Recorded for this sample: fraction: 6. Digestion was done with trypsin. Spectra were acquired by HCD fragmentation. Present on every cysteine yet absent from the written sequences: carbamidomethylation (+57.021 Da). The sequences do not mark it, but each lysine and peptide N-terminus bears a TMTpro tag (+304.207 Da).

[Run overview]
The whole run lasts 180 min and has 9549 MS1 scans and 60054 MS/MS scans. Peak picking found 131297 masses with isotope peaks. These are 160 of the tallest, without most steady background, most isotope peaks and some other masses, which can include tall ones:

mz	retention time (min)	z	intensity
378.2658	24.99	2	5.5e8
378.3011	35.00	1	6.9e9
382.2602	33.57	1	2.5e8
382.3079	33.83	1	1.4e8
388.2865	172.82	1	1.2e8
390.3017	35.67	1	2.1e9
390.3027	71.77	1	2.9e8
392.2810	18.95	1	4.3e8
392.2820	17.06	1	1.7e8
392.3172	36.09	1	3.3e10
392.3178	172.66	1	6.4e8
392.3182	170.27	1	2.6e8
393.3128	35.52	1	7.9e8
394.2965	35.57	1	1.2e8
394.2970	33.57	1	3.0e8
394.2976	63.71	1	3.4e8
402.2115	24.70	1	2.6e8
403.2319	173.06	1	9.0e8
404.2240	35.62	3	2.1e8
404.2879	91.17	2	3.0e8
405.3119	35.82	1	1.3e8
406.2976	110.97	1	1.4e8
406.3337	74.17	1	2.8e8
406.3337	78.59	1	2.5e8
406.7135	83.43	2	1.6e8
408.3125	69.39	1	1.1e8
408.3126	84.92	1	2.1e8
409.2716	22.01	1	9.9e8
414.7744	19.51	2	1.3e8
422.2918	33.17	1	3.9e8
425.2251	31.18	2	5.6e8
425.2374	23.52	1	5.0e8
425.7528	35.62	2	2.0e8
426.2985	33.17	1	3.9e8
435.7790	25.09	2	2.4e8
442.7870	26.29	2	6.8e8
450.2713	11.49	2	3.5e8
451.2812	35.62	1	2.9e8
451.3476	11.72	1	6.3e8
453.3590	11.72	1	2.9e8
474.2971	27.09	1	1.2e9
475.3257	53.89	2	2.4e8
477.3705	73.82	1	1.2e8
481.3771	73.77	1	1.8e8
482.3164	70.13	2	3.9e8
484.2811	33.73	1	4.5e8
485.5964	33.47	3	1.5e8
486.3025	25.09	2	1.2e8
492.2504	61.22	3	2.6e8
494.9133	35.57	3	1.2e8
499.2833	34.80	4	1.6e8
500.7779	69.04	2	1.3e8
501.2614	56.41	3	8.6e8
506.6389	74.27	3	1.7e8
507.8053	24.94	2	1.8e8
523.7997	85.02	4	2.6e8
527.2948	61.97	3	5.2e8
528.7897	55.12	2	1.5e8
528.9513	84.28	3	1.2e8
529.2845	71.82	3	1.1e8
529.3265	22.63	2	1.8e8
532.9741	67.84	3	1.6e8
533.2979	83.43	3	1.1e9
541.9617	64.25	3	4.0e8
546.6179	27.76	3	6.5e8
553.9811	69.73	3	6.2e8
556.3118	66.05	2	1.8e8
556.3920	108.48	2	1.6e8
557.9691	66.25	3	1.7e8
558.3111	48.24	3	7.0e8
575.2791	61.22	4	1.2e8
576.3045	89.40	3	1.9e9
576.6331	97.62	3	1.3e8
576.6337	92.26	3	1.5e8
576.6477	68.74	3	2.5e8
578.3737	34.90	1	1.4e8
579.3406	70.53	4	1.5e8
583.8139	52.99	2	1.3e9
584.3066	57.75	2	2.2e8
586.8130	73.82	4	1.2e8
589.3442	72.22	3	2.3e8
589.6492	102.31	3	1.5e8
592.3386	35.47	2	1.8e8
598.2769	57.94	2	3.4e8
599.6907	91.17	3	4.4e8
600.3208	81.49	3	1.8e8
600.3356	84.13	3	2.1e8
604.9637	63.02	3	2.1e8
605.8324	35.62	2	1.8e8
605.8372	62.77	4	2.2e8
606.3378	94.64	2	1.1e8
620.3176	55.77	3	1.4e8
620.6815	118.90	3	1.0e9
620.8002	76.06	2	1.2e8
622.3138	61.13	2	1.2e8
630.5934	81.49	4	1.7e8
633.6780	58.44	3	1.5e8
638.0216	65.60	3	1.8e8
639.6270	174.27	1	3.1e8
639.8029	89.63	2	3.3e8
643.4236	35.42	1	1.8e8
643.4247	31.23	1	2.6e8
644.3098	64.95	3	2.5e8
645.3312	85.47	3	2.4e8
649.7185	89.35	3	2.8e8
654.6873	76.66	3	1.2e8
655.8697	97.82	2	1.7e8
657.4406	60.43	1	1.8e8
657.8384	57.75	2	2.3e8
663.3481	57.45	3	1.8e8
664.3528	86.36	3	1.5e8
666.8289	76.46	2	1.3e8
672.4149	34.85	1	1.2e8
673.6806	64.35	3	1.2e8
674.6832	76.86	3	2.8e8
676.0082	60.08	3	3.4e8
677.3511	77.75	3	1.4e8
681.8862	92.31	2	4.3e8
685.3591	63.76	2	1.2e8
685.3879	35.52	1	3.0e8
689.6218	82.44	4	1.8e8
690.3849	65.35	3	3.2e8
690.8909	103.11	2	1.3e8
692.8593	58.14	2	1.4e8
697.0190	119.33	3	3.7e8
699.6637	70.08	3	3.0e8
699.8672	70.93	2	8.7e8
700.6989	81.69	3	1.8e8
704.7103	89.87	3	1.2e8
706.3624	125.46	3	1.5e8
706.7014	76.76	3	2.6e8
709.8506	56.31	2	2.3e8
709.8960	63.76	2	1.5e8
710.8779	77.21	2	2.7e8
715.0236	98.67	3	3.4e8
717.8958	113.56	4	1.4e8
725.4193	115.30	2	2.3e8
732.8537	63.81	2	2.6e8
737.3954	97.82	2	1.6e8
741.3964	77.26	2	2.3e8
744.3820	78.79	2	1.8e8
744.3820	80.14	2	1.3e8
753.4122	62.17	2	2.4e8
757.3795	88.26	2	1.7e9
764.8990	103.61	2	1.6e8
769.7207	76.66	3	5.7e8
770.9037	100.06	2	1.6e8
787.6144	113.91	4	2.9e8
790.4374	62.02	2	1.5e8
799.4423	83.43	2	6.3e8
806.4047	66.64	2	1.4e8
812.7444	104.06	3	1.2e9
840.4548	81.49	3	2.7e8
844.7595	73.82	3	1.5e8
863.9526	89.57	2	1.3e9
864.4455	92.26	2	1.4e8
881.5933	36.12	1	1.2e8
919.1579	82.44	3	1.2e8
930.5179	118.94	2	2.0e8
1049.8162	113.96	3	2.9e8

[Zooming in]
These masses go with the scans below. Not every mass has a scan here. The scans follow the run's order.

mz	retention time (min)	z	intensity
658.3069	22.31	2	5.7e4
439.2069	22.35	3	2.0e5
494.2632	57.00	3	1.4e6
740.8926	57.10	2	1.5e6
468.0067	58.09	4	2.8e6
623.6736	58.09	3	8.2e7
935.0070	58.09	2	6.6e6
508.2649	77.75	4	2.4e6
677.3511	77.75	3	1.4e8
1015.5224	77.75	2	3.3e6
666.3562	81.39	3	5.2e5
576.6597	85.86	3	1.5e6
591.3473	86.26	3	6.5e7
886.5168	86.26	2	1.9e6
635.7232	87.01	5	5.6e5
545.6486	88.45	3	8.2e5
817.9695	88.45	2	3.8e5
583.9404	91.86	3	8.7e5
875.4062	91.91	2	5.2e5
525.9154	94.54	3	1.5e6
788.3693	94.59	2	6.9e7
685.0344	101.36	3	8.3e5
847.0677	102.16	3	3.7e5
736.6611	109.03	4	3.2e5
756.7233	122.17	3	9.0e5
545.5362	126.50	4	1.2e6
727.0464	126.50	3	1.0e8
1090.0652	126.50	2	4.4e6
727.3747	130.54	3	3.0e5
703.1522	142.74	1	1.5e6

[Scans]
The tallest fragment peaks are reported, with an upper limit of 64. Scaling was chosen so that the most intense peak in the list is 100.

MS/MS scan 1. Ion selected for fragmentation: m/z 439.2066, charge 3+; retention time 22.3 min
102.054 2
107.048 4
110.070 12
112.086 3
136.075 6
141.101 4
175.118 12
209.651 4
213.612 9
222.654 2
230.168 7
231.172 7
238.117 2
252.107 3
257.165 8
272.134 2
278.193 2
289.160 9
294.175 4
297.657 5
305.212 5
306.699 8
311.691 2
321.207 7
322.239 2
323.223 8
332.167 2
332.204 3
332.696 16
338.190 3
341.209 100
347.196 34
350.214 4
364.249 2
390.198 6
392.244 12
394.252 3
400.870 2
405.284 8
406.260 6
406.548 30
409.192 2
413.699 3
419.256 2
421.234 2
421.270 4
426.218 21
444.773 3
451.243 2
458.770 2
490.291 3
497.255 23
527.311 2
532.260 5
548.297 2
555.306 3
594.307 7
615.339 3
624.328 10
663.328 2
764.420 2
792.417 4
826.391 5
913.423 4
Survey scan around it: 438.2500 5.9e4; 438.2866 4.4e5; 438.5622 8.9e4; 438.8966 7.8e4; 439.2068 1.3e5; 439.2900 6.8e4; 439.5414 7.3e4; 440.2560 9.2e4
Ion assignments: y_1 +R at 175.118, y_2 +N at 289.160, y_3 +H at 426.218, y_3++ at 213.612, y_4 +A at 497.255, y_5 +P at 594.307, y_5++ at 297.657, b_1 +S at 392.244, b_2 +Y at 555.306, y_2-NH3 at 272.134, y_3-NH3 at 409.192, y_6-H3PO4 at 663.328, y_6-H3PO4++ at 332.167, y_7-H3PO4 at 826.391, y_7-H3PO4++ at 413.699, b_3-H3PO4 at 624.328, b_5-H3PO4 at 792.417, a_1 at 364.249, a_2 at 527.311, prec-H3PO4+++ at 406.548, imm. H at 110.070, imm. R-NH3 at 112.086, imm. Y at 136.075, whole tag at 305.212
Match: SYS[+79.9663]PAHNR (prob. 0.99)

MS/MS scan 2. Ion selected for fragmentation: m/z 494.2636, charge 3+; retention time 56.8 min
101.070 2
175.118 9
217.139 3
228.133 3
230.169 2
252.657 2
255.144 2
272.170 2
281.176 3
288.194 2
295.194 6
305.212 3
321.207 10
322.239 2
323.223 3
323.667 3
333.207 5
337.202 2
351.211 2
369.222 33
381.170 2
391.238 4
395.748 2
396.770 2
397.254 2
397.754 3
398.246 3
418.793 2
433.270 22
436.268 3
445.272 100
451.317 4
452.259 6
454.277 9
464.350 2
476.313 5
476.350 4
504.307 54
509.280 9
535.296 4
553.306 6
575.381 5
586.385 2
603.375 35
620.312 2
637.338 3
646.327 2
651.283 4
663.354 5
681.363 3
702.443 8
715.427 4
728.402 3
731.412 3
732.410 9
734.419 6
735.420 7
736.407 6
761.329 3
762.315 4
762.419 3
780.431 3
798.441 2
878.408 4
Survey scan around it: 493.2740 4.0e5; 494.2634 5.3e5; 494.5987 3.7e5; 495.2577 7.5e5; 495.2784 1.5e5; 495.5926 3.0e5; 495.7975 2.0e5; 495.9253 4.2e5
Ion assignments: y_1 +R at 175.118, y_2 +P at 272.170, y_3 +P at 369.222, y_5 +TT[+79.9663] at 651.283, y_7 +VQ at 878.408, b_1 +Q at 433.270, b_2 +A at 504.307, b_3 +V at 603.375, b_4 +V at 702.443, y_2-NH3 at 255.144, y_3-H2O at 351.211, y_4-H3PO4 at 452.259, y_5-H3PO4 at 553.306, y_6-H3PO4 at 681.363, y_6-H2O at 761.329, y_6-NH3 at 762.315, y_6-H2O++ at 381.170, y_7-H3PO4 at 780.431, a_2 at 476.313, a_3 at 575.381, internal VQ at 228.133, imm. Q at 101.070, whole tag at 305.212
Match: QAVVQTT[+79.9663]PPR (prob. 0.95)

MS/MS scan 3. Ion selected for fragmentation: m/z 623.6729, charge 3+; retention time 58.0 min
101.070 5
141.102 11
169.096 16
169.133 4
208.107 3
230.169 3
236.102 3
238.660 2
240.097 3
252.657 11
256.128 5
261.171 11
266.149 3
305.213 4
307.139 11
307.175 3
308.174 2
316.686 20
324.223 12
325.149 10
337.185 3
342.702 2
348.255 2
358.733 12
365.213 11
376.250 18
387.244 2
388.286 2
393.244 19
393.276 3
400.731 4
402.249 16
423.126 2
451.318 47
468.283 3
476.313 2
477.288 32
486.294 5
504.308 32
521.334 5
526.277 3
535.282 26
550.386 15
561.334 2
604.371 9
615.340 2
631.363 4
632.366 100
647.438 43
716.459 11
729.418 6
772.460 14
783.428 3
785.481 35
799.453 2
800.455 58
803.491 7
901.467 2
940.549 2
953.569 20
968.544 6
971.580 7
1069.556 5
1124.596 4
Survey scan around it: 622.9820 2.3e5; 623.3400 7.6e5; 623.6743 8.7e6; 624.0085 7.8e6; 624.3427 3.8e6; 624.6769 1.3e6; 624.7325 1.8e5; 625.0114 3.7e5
Ion assignments: y_1 +K at 451.318, y_2 +V at 550.386, y_3 +P at 647.438, y_3++ at 324.223, y_5 +SS[+79.9663] at 901.467, y_7 +PA at 1069.556, y_7++ at 535.282, b_1 +A at 376.250, b_2 +Q at 504.308, b_3 +Q at 632.366, b_4 +P at 729.418, b_5 +A at 800.455, b_7 +PA at 968.544, y_4-H3PO4 at 716.459, y_4-H3PO4++ at 358.733, y_5-H3PO4 at 803.491, y_5-H3PO4++ at 402.249, y_7-H3PO4 at 971.580, y_7-H2O++ at 526.277, b_2-H2O at 486.294, b_3-NH3 at 615.340, b_5-NH3 at 783.428, b_9-H3PO4 at 1124.596, a_1 at 348.255, a_2 at 476.313, a_3 at 604.371, a_5 at 772.460, a_7 at 940.549, internal PA-CO at 141.102, internal PA at 169.096, internal PAS at 256.128, internal PAP at 266.149, internal PAPA at 337.185, internal PASS[+79.9663] at 423.126, imm. Q at 101.070, whole tag at 305.213
Match: AQQPAPASS[+79.9663]PVK (prob. 0.98)

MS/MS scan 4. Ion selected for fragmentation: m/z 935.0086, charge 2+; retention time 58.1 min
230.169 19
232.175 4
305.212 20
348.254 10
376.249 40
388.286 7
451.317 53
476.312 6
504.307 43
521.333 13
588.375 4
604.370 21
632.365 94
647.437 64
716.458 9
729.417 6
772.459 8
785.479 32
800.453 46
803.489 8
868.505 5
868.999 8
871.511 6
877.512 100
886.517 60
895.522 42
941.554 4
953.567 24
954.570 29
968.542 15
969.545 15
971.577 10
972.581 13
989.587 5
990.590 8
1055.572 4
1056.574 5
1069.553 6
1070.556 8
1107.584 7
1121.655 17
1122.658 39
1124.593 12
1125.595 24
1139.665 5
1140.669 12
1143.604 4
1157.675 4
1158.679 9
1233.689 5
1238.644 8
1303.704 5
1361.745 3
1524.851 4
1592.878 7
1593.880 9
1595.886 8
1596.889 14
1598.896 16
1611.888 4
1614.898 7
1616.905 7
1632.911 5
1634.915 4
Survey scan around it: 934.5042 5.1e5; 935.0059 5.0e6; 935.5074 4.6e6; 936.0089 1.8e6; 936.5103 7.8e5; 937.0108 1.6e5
Same neutral mass as scan 3, in a different charge state and at about the same time. Recurring here: scan 3's b_2, b_3, b_4, b_5, b_7, y_1, y_3 and y_7.
Ion assignments: y_1 +K at 451.317, y_3 +PV at 647.437, y_7 at 1069.553, b_1 +A at 376.249, b_2 +Q at 504.307, b_3 +Q at 632.365, b_4 +P at 729.417, b_5 +A at 800.453, b_7 +PA at 968.542, b_8 +S at 1055.572, y_4-H3PO4 at 716.458, y_5-H3PO4 at 803.489, y_7-H3PO4 at 971.577, y_9-H3PO4 at 1139.665, b_9-H3PO4 at 1124.593, a_1 at 348.254, a_2 at 476.312, a_3 at 604.370, a_5 at 772.459, whole tag at 305.212, b_7 iso1 at 969.545, y_7 iso1 at 1070.556
Match: AQQPAPASS[+79.9663]PVK (prob. 0.99)

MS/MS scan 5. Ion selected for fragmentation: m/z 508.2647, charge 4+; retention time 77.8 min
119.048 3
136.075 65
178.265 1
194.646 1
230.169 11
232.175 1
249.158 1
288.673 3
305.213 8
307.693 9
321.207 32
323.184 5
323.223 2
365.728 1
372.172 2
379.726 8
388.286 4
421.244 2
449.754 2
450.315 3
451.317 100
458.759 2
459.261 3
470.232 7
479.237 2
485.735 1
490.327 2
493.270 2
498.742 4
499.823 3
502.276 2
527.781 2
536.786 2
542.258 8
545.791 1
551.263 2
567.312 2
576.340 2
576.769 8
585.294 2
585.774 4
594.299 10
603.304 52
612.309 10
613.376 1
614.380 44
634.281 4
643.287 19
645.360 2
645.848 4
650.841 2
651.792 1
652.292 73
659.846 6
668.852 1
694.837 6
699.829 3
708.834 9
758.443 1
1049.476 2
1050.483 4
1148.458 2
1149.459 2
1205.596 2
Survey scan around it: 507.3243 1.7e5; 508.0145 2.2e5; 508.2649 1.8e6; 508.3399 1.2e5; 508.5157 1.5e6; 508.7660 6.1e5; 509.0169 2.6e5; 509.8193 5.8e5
Ion assignments: y_1 +K at 451.317, y_2 +Y at 614.380, y_2++ at 307.693, b_2 +RD at 576.340, b_2++ at 288.673, b_3++ +S[+79.9663] at 372.172, b_5++ +LT at 479.237, b_7++ +GS at 551.263, b_9++ +SD at 652.292, b_10++ +L at 708.834, b_3-H3PO4 at 645.360, b_3-H3PO4++ at 323.184, b_4-H3PO4 at 758.443, b_4-H3PO4++ at 379.726, b_5-H2O++ at 470.232, b_6-H3PO4++ at 458.759, b_6-H2O++ at 498.742, b_7-H3PO4++ at 502.276, b_7-H2O++ at 542.258, b_8-H3PO4++ at 545.791, b_8-H2O++ at 585.774, b_9-H3PO4 at 1205.596, b_9-H3PO4++ at 603.304, b_9-H2O++ at 643.287, b_10-H3PO4++ at 659.846, b_10-H2O++ at 699.829, imm. Y at 136.075, whole tag at 305.213
Match: RDS[+79.9663]LTGSSDLYK (prob. 0.99)

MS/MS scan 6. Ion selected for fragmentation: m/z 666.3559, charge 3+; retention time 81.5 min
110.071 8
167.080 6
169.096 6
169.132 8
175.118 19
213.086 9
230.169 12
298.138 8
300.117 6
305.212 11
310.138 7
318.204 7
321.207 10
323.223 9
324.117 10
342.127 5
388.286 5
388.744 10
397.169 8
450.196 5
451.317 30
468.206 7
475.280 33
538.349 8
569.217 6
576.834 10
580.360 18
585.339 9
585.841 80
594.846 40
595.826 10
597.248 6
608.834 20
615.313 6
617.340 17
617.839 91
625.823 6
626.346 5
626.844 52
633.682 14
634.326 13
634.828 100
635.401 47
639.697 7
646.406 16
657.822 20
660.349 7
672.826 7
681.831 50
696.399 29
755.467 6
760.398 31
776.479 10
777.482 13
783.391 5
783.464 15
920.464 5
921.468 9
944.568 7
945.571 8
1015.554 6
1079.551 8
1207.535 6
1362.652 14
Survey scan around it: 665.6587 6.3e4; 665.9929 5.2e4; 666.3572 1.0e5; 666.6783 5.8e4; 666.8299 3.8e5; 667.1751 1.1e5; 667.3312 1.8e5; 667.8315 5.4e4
Ion assignments: y_1 +K at 451.317, y_2 +S at 538.349, y_3 +P at 635.401, y_3++ at 318.204, b_8 at 1362.652, b_8++ at 681.831, b_7-H2O++ at 615.313, b_8-H2O++ at 672.826, prec-H2O+++ at 660.349, whole tag at 305.212
Match: IRY[+79.9663]ESLTDPSK (prob. 0.25)

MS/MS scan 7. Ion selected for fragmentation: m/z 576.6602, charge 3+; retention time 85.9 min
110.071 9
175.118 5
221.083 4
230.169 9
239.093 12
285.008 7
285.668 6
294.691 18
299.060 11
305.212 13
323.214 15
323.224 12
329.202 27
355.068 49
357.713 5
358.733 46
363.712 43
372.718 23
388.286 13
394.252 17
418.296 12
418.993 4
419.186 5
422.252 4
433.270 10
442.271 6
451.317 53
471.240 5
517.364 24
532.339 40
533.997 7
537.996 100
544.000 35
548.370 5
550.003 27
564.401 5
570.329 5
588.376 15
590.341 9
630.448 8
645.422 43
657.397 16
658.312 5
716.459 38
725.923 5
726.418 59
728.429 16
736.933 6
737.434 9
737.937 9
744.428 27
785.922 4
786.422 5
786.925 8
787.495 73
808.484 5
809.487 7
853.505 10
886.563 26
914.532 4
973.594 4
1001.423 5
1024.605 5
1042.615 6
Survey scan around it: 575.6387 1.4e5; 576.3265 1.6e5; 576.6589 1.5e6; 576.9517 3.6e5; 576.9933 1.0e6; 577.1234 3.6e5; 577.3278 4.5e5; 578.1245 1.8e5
Ion assignments: y_1 +K at 451.317, y_2 +H at 588.376, y_2++ at 294.691, y_5++ +VSS[+79.9663] at 471.240, b_2 +GA at 433.270, b_3 +V at 532.339, b_4 +L at 645.422, b_5 +A at 716.459, b_6 +A at 787.495, b_7 +V at 886.563, b_8 +S at 973.594, y_3-H3PO4 at 657.397, y_3-H3PO4++ at 329.202, y_4-H3PO4 at 744.428, y_4-H3PO4++ at 372.718, y_5-H3PO4++ at 422.252, y_6-H3PO4 at 914.532, b_9-H3PO4 at 1042.615, b_10-H3PO4++ at 590.341, prec-H3PO4+++ at 544.000, imm. H at 110.071, whole tag at 305.212
Match: GAVLAAVSS[+79.9663]HK (prob. 0.98)

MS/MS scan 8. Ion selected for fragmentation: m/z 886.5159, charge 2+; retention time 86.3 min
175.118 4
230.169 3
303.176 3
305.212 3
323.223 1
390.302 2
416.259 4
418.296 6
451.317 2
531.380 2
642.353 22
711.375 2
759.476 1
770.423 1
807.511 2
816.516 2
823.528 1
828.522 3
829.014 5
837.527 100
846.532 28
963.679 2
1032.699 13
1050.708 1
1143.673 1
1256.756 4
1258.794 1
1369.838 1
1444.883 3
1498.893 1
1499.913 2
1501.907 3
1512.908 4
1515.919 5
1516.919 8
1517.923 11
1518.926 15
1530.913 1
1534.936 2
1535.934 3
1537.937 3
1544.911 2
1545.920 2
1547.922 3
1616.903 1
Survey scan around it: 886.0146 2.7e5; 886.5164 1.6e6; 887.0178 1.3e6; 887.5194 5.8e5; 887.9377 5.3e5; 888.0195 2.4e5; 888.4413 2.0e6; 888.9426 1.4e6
Ion assignments: y_1 +R at 175.118, y_2 +Q at 303.176, y_3 +I at 416.259, y_5 +PE at 642.353, b_1 +I at 418.296, b_2 +L at 531.380, b_3 +K at 963.679, y_6-H3PO4 at 711.375, y_7-H3PO4 at 1143.673, y_8-H3PO4 at 1256.756, b_4-H3PO4 at 1032.699, b_6-H3PO4 at 1258.794, a_1 at 390.302, prec-H3PO4++ at 837.527, whole tag at 305.212
Match: ILKS[+79.9663]PEIQR (prob. 0.98)

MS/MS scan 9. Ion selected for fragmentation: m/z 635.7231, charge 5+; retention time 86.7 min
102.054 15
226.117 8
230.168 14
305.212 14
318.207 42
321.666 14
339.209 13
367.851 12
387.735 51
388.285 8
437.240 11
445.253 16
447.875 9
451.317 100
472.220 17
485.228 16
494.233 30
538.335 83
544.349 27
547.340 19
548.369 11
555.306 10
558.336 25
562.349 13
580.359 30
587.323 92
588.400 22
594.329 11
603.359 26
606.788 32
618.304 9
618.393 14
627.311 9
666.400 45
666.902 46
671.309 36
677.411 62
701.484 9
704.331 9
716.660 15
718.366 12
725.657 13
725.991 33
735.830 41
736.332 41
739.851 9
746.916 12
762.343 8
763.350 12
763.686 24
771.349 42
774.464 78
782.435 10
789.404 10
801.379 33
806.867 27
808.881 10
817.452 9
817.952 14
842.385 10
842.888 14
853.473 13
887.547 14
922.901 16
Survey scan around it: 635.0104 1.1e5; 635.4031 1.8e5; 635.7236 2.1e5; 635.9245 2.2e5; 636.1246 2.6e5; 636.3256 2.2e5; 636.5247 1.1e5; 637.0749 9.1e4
Ion assignments: y_1 +K at 451.317, y_2 +E at 580.359, y_3 +P at 677.411, y_3++ at 339.209, y_4 +P at 774.464, y_4++ at 387.735, y_5 +L at 887.547, y_9++ at 666.400, y_12++ +AAC at 817.452, b_2++ +RT[+79.9663] at 321.666, b_5++ +PTM[+15.9949] at 494.233, b_7++ +PQ at 606.788, b_8++ +E at 671.309, b_9++ +E at 735.830, b_10++ +A at 771.349, b_11++ +A at 806.867, b_12++ +A at 842.385, b_16+++ at 725.657, b_17+++ +I at 763.350, y_2-H2O at 562.349, b_2-H3PO4 at 544.349, b_5-H2O++ at 485.228, b_10-H2O++ at 762.343, internal PQ at 226.117, internal LPPE at 437.240, internal PPHI at 445.253, internal PPHIL at 558.336, imm. E at 102.054, whole tag at 305.212, y_9++ iso1 at 666.902, b_16+++ iso1 at 725.991, b_9++ iso1 at 736.332, b_17+++ iso1 at 763.686, y_12++ iso1 at 817.952, b_12++ iso1 at 842.888
Match: RT[+79.9663]PTM[+15.9949]PQEEAAACPPHILPPEK (prob. 0.95)

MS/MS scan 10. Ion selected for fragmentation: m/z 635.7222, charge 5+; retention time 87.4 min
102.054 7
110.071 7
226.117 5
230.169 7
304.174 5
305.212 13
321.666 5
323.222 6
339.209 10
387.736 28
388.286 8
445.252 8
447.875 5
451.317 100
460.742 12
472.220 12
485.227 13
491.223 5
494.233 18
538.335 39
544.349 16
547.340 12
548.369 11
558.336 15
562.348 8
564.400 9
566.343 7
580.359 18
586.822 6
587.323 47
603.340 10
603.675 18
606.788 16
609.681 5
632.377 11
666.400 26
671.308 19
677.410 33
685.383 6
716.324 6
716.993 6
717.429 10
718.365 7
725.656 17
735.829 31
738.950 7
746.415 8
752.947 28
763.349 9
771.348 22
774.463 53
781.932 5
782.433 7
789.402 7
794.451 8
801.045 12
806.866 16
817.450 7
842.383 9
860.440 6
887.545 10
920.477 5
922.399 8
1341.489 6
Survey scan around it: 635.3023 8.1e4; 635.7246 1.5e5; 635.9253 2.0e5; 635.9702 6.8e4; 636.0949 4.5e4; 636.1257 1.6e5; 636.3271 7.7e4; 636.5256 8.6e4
Same precursor as scan 9. The peaks in common include scan 9's y_2, y_3, y_3++, y_4, y_4++, y_5, y_9++ and y_12++.
Ion assignments: y_1 +K at 451.317, y_2 +E at 580.359, y_3 +P at 677.410, y_3++ at 339.209, y_4 +P at 774.463, y_4++ at 387.736, y_5 +L at 887.545, y_9++ at 666.400, y_10++ +C at 746.415, y_11++ +A at 781.932, y_12++ +A at 817.450, b_2++ +RT[+79.9663] at 321.666, b_5++ +PTM[+15.9949] at 494.233, b_7++ +PQ at 606.788, b_8++ +E at 671.308, b_9++ +E at 735.829, b_10++ +A at 771.348, b_11++ +A at 806.866, b_12++ +A at 842.383, b_13++ +C at 922.399, b_16+++ +PPH at 725.656, b_17+++ +I at 763.349, b_18+++ +L at 801.045, y_2-H2O at 562.348, b_2-H3PO4 at 544.349, b_5-H2O++ at 485.227, internal PQ at 226.117, internal PPHI at 445.252, internal PPHIL at 558.336, imm. E at 102.054, imm. H at 110.071, whole tag at 305.212, y_11++ iso1 at 782.433
Match: RT[+79.9663]PTM[+15.9949]PQEEAAACPPHILPPEK (prob. 0.95)

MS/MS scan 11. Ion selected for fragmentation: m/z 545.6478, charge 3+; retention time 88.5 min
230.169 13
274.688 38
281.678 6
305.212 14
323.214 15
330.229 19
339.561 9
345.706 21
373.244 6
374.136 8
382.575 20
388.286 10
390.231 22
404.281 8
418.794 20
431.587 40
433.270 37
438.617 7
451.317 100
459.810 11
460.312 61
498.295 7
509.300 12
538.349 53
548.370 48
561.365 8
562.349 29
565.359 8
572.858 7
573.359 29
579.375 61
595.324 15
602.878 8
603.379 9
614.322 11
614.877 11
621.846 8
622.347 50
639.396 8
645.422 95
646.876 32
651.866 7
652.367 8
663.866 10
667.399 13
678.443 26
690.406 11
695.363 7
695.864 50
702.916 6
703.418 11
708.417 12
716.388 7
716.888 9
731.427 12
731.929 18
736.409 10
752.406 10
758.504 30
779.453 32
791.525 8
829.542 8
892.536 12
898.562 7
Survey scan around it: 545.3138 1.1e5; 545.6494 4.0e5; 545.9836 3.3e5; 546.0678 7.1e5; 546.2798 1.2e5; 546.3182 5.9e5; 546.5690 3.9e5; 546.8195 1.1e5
Ion assignments: y_1 +K at 451.317, y_2 +S at 538.349, y_3 +T at 639.396, b_1 +Q at 433.270, b_3 +IV at 645.422, b_4 +I at 758.504, b_5 +A at 829.542, y_4-H3PO4 at 708.417, y_5-H3PO4 at 779.453, y_5-H3PO4++ at 390.231, y_6-H3PO4 at 892.536, b_6-H3PO4 at 898.562, whole tag at 305.212
Match: QIVIAS[+79.9663]TSK (prob. 0.98)

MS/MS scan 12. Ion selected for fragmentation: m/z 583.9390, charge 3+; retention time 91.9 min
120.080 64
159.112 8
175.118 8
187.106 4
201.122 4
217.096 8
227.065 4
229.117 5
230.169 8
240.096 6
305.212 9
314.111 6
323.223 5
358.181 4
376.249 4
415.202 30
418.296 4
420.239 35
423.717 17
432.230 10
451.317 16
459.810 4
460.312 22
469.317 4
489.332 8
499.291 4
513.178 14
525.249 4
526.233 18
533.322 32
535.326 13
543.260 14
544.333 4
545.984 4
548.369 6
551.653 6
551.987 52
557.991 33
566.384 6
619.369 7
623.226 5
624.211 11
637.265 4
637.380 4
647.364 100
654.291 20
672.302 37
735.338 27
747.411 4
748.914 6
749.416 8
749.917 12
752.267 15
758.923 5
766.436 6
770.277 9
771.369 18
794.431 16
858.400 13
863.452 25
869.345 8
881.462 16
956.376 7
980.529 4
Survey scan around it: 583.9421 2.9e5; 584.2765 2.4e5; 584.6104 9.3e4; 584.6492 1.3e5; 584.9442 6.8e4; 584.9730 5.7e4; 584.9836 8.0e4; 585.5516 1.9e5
Ion assignments: y_1 +R at 175.118, y_4 +GNS[+79.9663] at 513.178, y_6 +EQ at 770.277, y_7 +V at 869.345, y_8 +S at 956.376, b_1 +D at 420.239, b_2 +L at 533.322, b_3 +N at 647.364, b_4 +F at 794.431, b_5 +S at 881.462, b_6 +V at 980.529, y_3-H3PO4 at 358.181, y_4-H3PO4 at 415.202, y_5-H3PO4 at 543.260, y_5-H2O at 623.226, y_5-NH3 at 624.211, y_6-H3PO4 at 672.302, y_6-H2O at 752.267, y_7-H3PO4 at 771.369, y_8-H3PO4 at 858.400, b_5-H2O at 863.452, a_3 at 619.369, a_4 at 766.436, internal SV-CO at 159.112, internal SV at 187.106, internal VE-CO at 201.122, internal VE at 229.117, imm. F at 120.080, whole tag at 305.212
Match: DLNFSVEQGNS[+79.9663]R (prob. 0.98)

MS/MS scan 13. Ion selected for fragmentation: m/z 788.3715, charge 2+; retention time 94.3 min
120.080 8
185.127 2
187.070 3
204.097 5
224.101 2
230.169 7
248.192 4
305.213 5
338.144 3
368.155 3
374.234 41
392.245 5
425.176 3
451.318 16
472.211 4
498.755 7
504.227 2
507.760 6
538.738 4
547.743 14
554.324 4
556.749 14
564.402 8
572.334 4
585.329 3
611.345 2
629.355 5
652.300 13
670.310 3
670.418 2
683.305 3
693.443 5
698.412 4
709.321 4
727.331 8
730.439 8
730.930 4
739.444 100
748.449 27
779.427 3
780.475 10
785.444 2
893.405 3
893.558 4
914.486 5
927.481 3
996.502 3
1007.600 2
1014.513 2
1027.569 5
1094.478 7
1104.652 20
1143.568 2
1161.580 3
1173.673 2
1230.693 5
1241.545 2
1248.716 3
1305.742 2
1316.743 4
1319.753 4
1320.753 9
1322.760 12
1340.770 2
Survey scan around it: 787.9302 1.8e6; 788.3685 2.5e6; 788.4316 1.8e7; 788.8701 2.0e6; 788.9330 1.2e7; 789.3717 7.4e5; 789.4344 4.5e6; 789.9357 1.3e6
Ion assignments: y_2 +AN at 204.097, b_1 +S[+79.9663] at 472.211, b_3 +PT at 670.310, b_4 +G at 727.331, y_2-NH3 at 187.070, b_3-H3PO4 at 572.334, b_3-H2O at 652.300, b_4-H3PO4 at 629.355, b_4-H2O at 709.321, b_6-H2O at 893.405, b_7-H3PO4 at 927.481, b_8-H3PO4 at 1014.513, b_8-H2O at 1094.478, b_9-H3PO4 at 1161.580, b_9-H2O at 1241.545, imm. F at 120.080, whole tag at 305.213
Match: S[+79.9663]PTGPSNSFLAN (prob. 0.99)

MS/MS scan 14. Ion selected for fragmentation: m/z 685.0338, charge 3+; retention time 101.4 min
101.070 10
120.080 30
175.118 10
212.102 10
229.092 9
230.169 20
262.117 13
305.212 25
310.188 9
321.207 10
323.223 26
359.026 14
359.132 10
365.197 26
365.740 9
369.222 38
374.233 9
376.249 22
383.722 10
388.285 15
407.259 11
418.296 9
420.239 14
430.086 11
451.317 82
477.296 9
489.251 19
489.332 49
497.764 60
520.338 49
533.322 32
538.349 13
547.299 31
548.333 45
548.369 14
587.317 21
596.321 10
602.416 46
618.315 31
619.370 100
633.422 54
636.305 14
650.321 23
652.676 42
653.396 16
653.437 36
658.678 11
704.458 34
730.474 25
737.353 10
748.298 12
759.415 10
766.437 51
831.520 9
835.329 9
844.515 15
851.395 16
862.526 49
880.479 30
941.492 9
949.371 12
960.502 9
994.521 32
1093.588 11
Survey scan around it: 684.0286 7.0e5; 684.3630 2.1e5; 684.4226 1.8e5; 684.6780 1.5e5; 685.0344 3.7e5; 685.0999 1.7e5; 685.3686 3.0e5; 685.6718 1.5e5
Ion assignments: y_1 +K at 451.317, y_2 +S[+79.9663] at 618.315, y_6 at 960.502, b_1 +A at 376.249, b_2 +T at 477.296, b_3 +A at 548.333, b_4 +A at 619.370, b_5 +F at 766.437, b_6 +N at 880.479, b_7 +N at 994.521, b_8 +V at 1093.588, y_3-H3PO4 at 633.422, y_4-H3PO4 at 704.458, y_6-H3PO4 at 862.526, a_3 at 520.338, internal NN at 229.092, internal FN at 262.117, imm. F at 120.080, whole tag at 305.212
Match: ATAAFNNVGTAIS[+79.9663]K (prob. 0.99)

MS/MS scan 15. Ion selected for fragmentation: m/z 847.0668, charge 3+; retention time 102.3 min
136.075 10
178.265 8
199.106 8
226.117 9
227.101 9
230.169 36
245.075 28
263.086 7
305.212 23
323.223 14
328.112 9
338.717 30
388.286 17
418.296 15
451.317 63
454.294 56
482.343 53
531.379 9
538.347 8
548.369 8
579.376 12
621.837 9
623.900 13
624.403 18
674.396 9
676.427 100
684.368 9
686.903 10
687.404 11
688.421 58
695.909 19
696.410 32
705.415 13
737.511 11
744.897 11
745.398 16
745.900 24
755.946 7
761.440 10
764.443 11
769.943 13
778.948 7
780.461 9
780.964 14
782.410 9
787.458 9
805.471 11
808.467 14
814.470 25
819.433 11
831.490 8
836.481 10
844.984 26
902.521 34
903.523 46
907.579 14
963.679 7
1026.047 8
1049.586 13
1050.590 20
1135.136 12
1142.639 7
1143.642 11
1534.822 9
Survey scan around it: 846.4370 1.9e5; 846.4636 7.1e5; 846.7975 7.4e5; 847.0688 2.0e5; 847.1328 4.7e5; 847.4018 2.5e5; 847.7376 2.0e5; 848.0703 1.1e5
Ion assignments: y_2 +ED at 263.086, b_1 +L at 418.296, b_2 +L at 531.379, b_3 +K at 963.679, b_3++ at 482.343, b_6++ +PGE at 623.900, b_7++ +E at 688.421, b_9++ +PS at 780.461, b_10++ +E at 844.984, y_2-H2O at 245.075, imm. Y at 136.075, whole tag at 305.212, b_6++ iso1 at 624.403, b_9++ iso1 at 780.964
Match: LLKPGEEPSEY[+79.9663]TDEED (prob. 0.65) or LLKPGEEPSEYT[+79.9663]DEED (prob. 0.35)

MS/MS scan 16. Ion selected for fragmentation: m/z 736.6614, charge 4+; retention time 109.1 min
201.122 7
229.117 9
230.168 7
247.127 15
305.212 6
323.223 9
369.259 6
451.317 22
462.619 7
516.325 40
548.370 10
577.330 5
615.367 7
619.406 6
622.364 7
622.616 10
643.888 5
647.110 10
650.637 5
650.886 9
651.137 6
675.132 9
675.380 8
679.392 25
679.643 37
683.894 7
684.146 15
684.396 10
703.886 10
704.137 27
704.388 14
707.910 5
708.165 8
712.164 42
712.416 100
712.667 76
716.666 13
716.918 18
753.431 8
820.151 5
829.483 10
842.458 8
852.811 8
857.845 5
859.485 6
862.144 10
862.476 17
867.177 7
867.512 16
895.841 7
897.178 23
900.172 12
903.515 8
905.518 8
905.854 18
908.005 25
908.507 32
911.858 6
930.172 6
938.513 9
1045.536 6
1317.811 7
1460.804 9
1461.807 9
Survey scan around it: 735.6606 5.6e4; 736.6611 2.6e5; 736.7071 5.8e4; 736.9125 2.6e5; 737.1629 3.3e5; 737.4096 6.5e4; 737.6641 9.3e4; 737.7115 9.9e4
Ion assignments: y_2 +DL at 247.127, y_14 at 1460.804, y_16++ +TR at 859.485, y_17++ +P at 908.005, b_1++ +K at 369.259, b_19+++ at 862.144, y_2-H2O at 229.117, b_5-H3PO4++ at 516.325, prec-H3PO4++++ at 712.164, whole tag at 305.212, prec-H3PO4++++ iso1 at 712.416, prec-H3PO4++++ iso2 at 712.667, b_19+++ iso1 at 862.476, y_17++ iso1 at 908.507, y_14 iso1 at 1461.807
Match: KGPAS[+79.9663]PTRPAAPRPTEAPLLDL (prob. 0.80)

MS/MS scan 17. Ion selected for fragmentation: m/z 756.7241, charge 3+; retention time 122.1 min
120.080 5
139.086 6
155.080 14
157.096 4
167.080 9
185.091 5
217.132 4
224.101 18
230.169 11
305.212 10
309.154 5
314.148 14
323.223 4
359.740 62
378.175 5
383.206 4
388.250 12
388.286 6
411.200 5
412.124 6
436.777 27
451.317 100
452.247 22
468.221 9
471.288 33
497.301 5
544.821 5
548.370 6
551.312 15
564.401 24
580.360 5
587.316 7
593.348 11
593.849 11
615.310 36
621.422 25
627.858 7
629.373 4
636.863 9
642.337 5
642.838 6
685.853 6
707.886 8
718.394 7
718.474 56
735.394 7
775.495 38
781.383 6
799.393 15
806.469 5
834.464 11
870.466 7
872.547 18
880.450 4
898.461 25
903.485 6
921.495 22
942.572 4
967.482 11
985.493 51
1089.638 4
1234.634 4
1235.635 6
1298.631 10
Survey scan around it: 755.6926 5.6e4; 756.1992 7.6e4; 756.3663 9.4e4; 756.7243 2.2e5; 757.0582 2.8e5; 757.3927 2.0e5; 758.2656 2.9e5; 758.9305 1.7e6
Ion assignments: y_1 +K at 451.317, y_2 +I at 564.401, y_3 +G at 621.422, y_4 +P at 718.474, y_4++ at 359.740, y_5 +G at 775.495, y_5++ at 388.250, y_6 +P at 872.547, y_6++ at 436.777, y_9++ +PFS[+79.9663] at 642.337, y_10++ +S at 685.853, b_1 +M[+15.9949] at 452.247, b_2 +Y at 615.310, b_4 +PS at 799.393, b_5 +V at 898.461, b_6 +S at 985.493, y_7-H3PO4++ at 471.288, y_8-H3PO4++ at 544.821, y_9-H3PO4++ at 593.348, y_10-H3PO4++ at 636.863, b_2-CH4SO at 551.312, b_4-CH4SO at 735.394, b_4-H2O at 781.383, b_5-CH4SO at 834.464, b_5-H2O at 880.450, b_6-CH4SO at 921.495, b_6-H2O at 967.482, b_9-H3PO4 at 1298.631, a_2 at 587.316, a_5 at 870.466, internal PG at 155.080, internal PS-CO at 157.096, internal PS-H2O at 167.080, internal PS at 185.091, internal PGPG at 309.154, internal PFS[+79.9663] at 412.124, imm. F at 120.080, whole tag at 305.212, y_9-H3PO4++ iso1 at 593.849, y_9++ iso1 at 642.838
Match: M[+15.9949]YPSVSPFS[+79.9663]PGPGIK (prob. 0.98)

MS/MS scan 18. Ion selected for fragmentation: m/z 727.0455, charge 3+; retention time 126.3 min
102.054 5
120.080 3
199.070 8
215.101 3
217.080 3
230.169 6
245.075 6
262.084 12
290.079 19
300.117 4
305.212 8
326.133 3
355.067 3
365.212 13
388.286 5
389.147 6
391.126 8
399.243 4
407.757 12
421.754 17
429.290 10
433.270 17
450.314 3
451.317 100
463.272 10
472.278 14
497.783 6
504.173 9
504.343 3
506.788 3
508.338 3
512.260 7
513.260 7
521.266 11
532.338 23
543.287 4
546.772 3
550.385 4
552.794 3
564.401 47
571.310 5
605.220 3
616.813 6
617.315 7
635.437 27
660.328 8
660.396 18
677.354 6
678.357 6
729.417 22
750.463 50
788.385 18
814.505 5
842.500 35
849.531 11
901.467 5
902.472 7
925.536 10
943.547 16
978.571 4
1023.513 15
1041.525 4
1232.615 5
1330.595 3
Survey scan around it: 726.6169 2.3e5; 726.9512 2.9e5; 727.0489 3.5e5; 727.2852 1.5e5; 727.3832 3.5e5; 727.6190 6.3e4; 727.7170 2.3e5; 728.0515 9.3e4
Ion assignments: y_1 +K at 451.317, y_2 +L at 564.401, y_3 +A at 635.437, y_4 +D at 750.463, y_5 +V at 849.531, y_6 +E at 978.571, b_1 +Q at 433.270, b_2 +V at 532.338, b_3 +Q at 660.396, b_6 +S[+79.9663]LT at 1041.525, b_8 +CE at 1330.595, b_4-H3PO4 at 729.417, b_5-H3PO4 at 842.500, b_6-H3PO4 at 943.547, b_6-H2O at 1023.513, b_8-H3PO4 at 1232.615, a_2 at 504.343, internal VD at 215.101, internal TC at 262.084, internal CE at 290.079, internal CEV at 389.147, internal TCE at 391.126, internal CEVD at 504.173, imm. E at 102.054, whole tag at 305.212
Match: QVQS[+79.9663]LTCEVDALK (prob. 0.99)

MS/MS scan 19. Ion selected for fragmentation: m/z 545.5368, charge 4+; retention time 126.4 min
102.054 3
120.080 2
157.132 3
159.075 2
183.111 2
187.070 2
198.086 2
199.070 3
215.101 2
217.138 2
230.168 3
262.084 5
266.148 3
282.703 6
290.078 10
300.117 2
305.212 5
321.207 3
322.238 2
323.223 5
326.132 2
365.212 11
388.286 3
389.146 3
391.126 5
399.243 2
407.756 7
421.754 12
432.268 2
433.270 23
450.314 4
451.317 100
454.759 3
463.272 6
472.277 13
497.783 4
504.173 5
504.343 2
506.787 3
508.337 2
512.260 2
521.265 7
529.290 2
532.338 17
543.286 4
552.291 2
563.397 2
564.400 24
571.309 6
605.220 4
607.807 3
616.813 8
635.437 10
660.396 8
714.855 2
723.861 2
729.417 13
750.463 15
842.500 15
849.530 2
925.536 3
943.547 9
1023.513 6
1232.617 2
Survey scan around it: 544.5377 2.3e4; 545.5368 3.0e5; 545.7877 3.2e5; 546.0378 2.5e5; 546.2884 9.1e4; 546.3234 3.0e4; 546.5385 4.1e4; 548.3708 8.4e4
Same neutral mass as scan 18, in a different charge state and at about the same time. The peaks in common include scan 18's b_1, b_2, b_3, y_1, y_2, y_3, y_4 and y_5.
Ion assignments: y_1 +K at 451.317, y_2 +L at 564.400, y_2++ at 282.703, y_3 +A at 635.437, y_4 +D at 750.463, y_5 +V at 849.530, b_1 +Q at 433.270, b_2 +V at 532.338, b_3 +Q at 660.396, b_4-H3PO4 at 729.417, b_5-H3PO4 at 842.500, b_6-H3PO4 at 943.547, b_6-H2O at 1023.513, b_8-H3PO4 at 1232.617, a_2 at 504.343, internal DA-CO at 159.075, internal DA at 187.070, internal VD at 215.101, internal TC at 262.084, internal CE at 290.078, internal CEV at 389.146, internal TCE at 391.126, internal CEVD at 504.173, imm. E at 102.054, whole tag at 305.212
Match: QVQS[+79.9663]LTCEVDALK (prob. 0.99)

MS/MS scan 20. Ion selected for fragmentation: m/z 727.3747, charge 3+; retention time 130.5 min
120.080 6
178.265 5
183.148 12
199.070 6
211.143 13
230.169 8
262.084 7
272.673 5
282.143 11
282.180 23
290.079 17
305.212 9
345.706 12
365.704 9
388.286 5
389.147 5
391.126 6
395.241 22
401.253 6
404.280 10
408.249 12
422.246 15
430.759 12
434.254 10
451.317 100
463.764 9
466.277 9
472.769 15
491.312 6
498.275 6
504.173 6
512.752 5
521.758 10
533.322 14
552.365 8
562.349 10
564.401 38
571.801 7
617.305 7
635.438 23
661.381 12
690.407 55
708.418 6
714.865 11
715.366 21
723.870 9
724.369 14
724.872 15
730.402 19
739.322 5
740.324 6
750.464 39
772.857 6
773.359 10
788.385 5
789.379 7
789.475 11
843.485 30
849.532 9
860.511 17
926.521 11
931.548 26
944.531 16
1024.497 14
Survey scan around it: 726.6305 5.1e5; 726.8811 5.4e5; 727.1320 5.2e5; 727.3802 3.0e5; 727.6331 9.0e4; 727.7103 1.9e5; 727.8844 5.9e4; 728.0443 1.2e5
Relative to scan 19, the neutral mass is about 0.98 Da heavier. Shared peaks include scan 19's y_1, y_2, y_3, y_4 and y_5. Moved by the same mass: scan 19's b_1 to 434.254, b_2 to 533.322, b_3 to 661.381.
Ion assignments: y_1 +K at 451.317, y_2 +L at 564.401, y_3 +A at 635.438, y_4 +D at 750.464, y_5 +V at 849.532, b_1 +Q[+0.9840] at 434.254, b_2 +V at 533.322, b_3 +Q at 661.381, b_4-H2O at 730.402, b_5-H2O at 843.485, b_6-H3PO4 at 944.531, b_6-H2O at 1024.497, internal CEV at 389.147, internal CEVD at 504.173, whole tag at 305.212
Match: Q[+0.9840]VQSLT[+79.9663]CEVDALK (prob. 0.90)

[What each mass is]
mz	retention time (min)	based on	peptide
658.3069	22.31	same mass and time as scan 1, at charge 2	SYS[+79.9663]PAHNR
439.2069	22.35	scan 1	SYS[+79.9663]PAHNR
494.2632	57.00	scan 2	QAVVQTT[+79.9663]PPR
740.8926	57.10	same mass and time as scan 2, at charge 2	QAVVQTT[+79.9663]PPR
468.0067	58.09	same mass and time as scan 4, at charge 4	AQQPAPASS[+79.9663]PVK
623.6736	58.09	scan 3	AQQPAPASS[+79.9663]PVK
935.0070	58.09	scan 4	AQQPAPASS[+79.9663]PVK
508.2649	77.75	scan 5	RDS[+79.9663]LTGSSDLYK
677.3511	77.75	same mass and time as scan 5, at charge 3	RDS[+79.9663]LTGSSDLYK
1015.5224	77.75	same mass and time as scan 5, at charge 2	RDS[+79.9663]LTGSSDLYK
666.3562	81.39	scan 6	IRY[+79.9663]ESLTDPSK (only a guess)
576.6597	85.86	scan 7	GAVLAAVSS[+79.9663]HK
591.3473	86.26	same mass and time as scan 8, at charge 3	ILKS[+79.9663]PEIQR
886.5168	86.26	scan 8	ILKS[+79.9663]PEIQR
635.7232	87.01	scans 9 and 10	RT[+79.9663]PTM[+15.9949]PQEEAAACPPHILPPEK
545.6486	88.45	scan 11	QIVIAS[+79.9663]TSK
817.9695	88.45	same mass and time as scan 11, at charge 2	QIVIAS[+79.9663]TSK
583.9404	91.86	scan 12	DLNFSVEQGNS[+79.9663]R
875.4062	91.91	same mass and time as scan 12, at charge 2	DLNFSVEQGNS[+79.9663]R
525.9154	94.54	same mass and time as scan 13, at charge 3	S[+79.9663]PTGPSNSFLAN
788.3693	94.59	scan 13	S[+79.9663]PTGPSNSFLAN
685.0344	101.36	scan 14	ATAAFNNVGTAIS[+79.9663]K
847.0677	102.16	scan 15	LLKPGEEPSEY[+79.9663]TDEED (site uncertain)
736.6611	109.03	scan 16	KGPAS[+79.9663]PTRPAAPRPTEAPLLDL (uncertain)
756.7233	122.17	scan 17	M[+15.9949]YPSVSPFS[+79.9663]PGPGIK
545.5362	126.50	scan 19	QVQS[+79.9663]LTCEVDALK
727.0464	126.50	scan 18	QVQS[+79.9663]LTCEVDALK
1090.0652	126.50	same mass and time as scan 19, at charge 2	QVQS[+79.9663]LTCEVDALK
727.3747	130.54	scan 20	Q[+0.9840]VQSLT[+79.9663]CEVDALK
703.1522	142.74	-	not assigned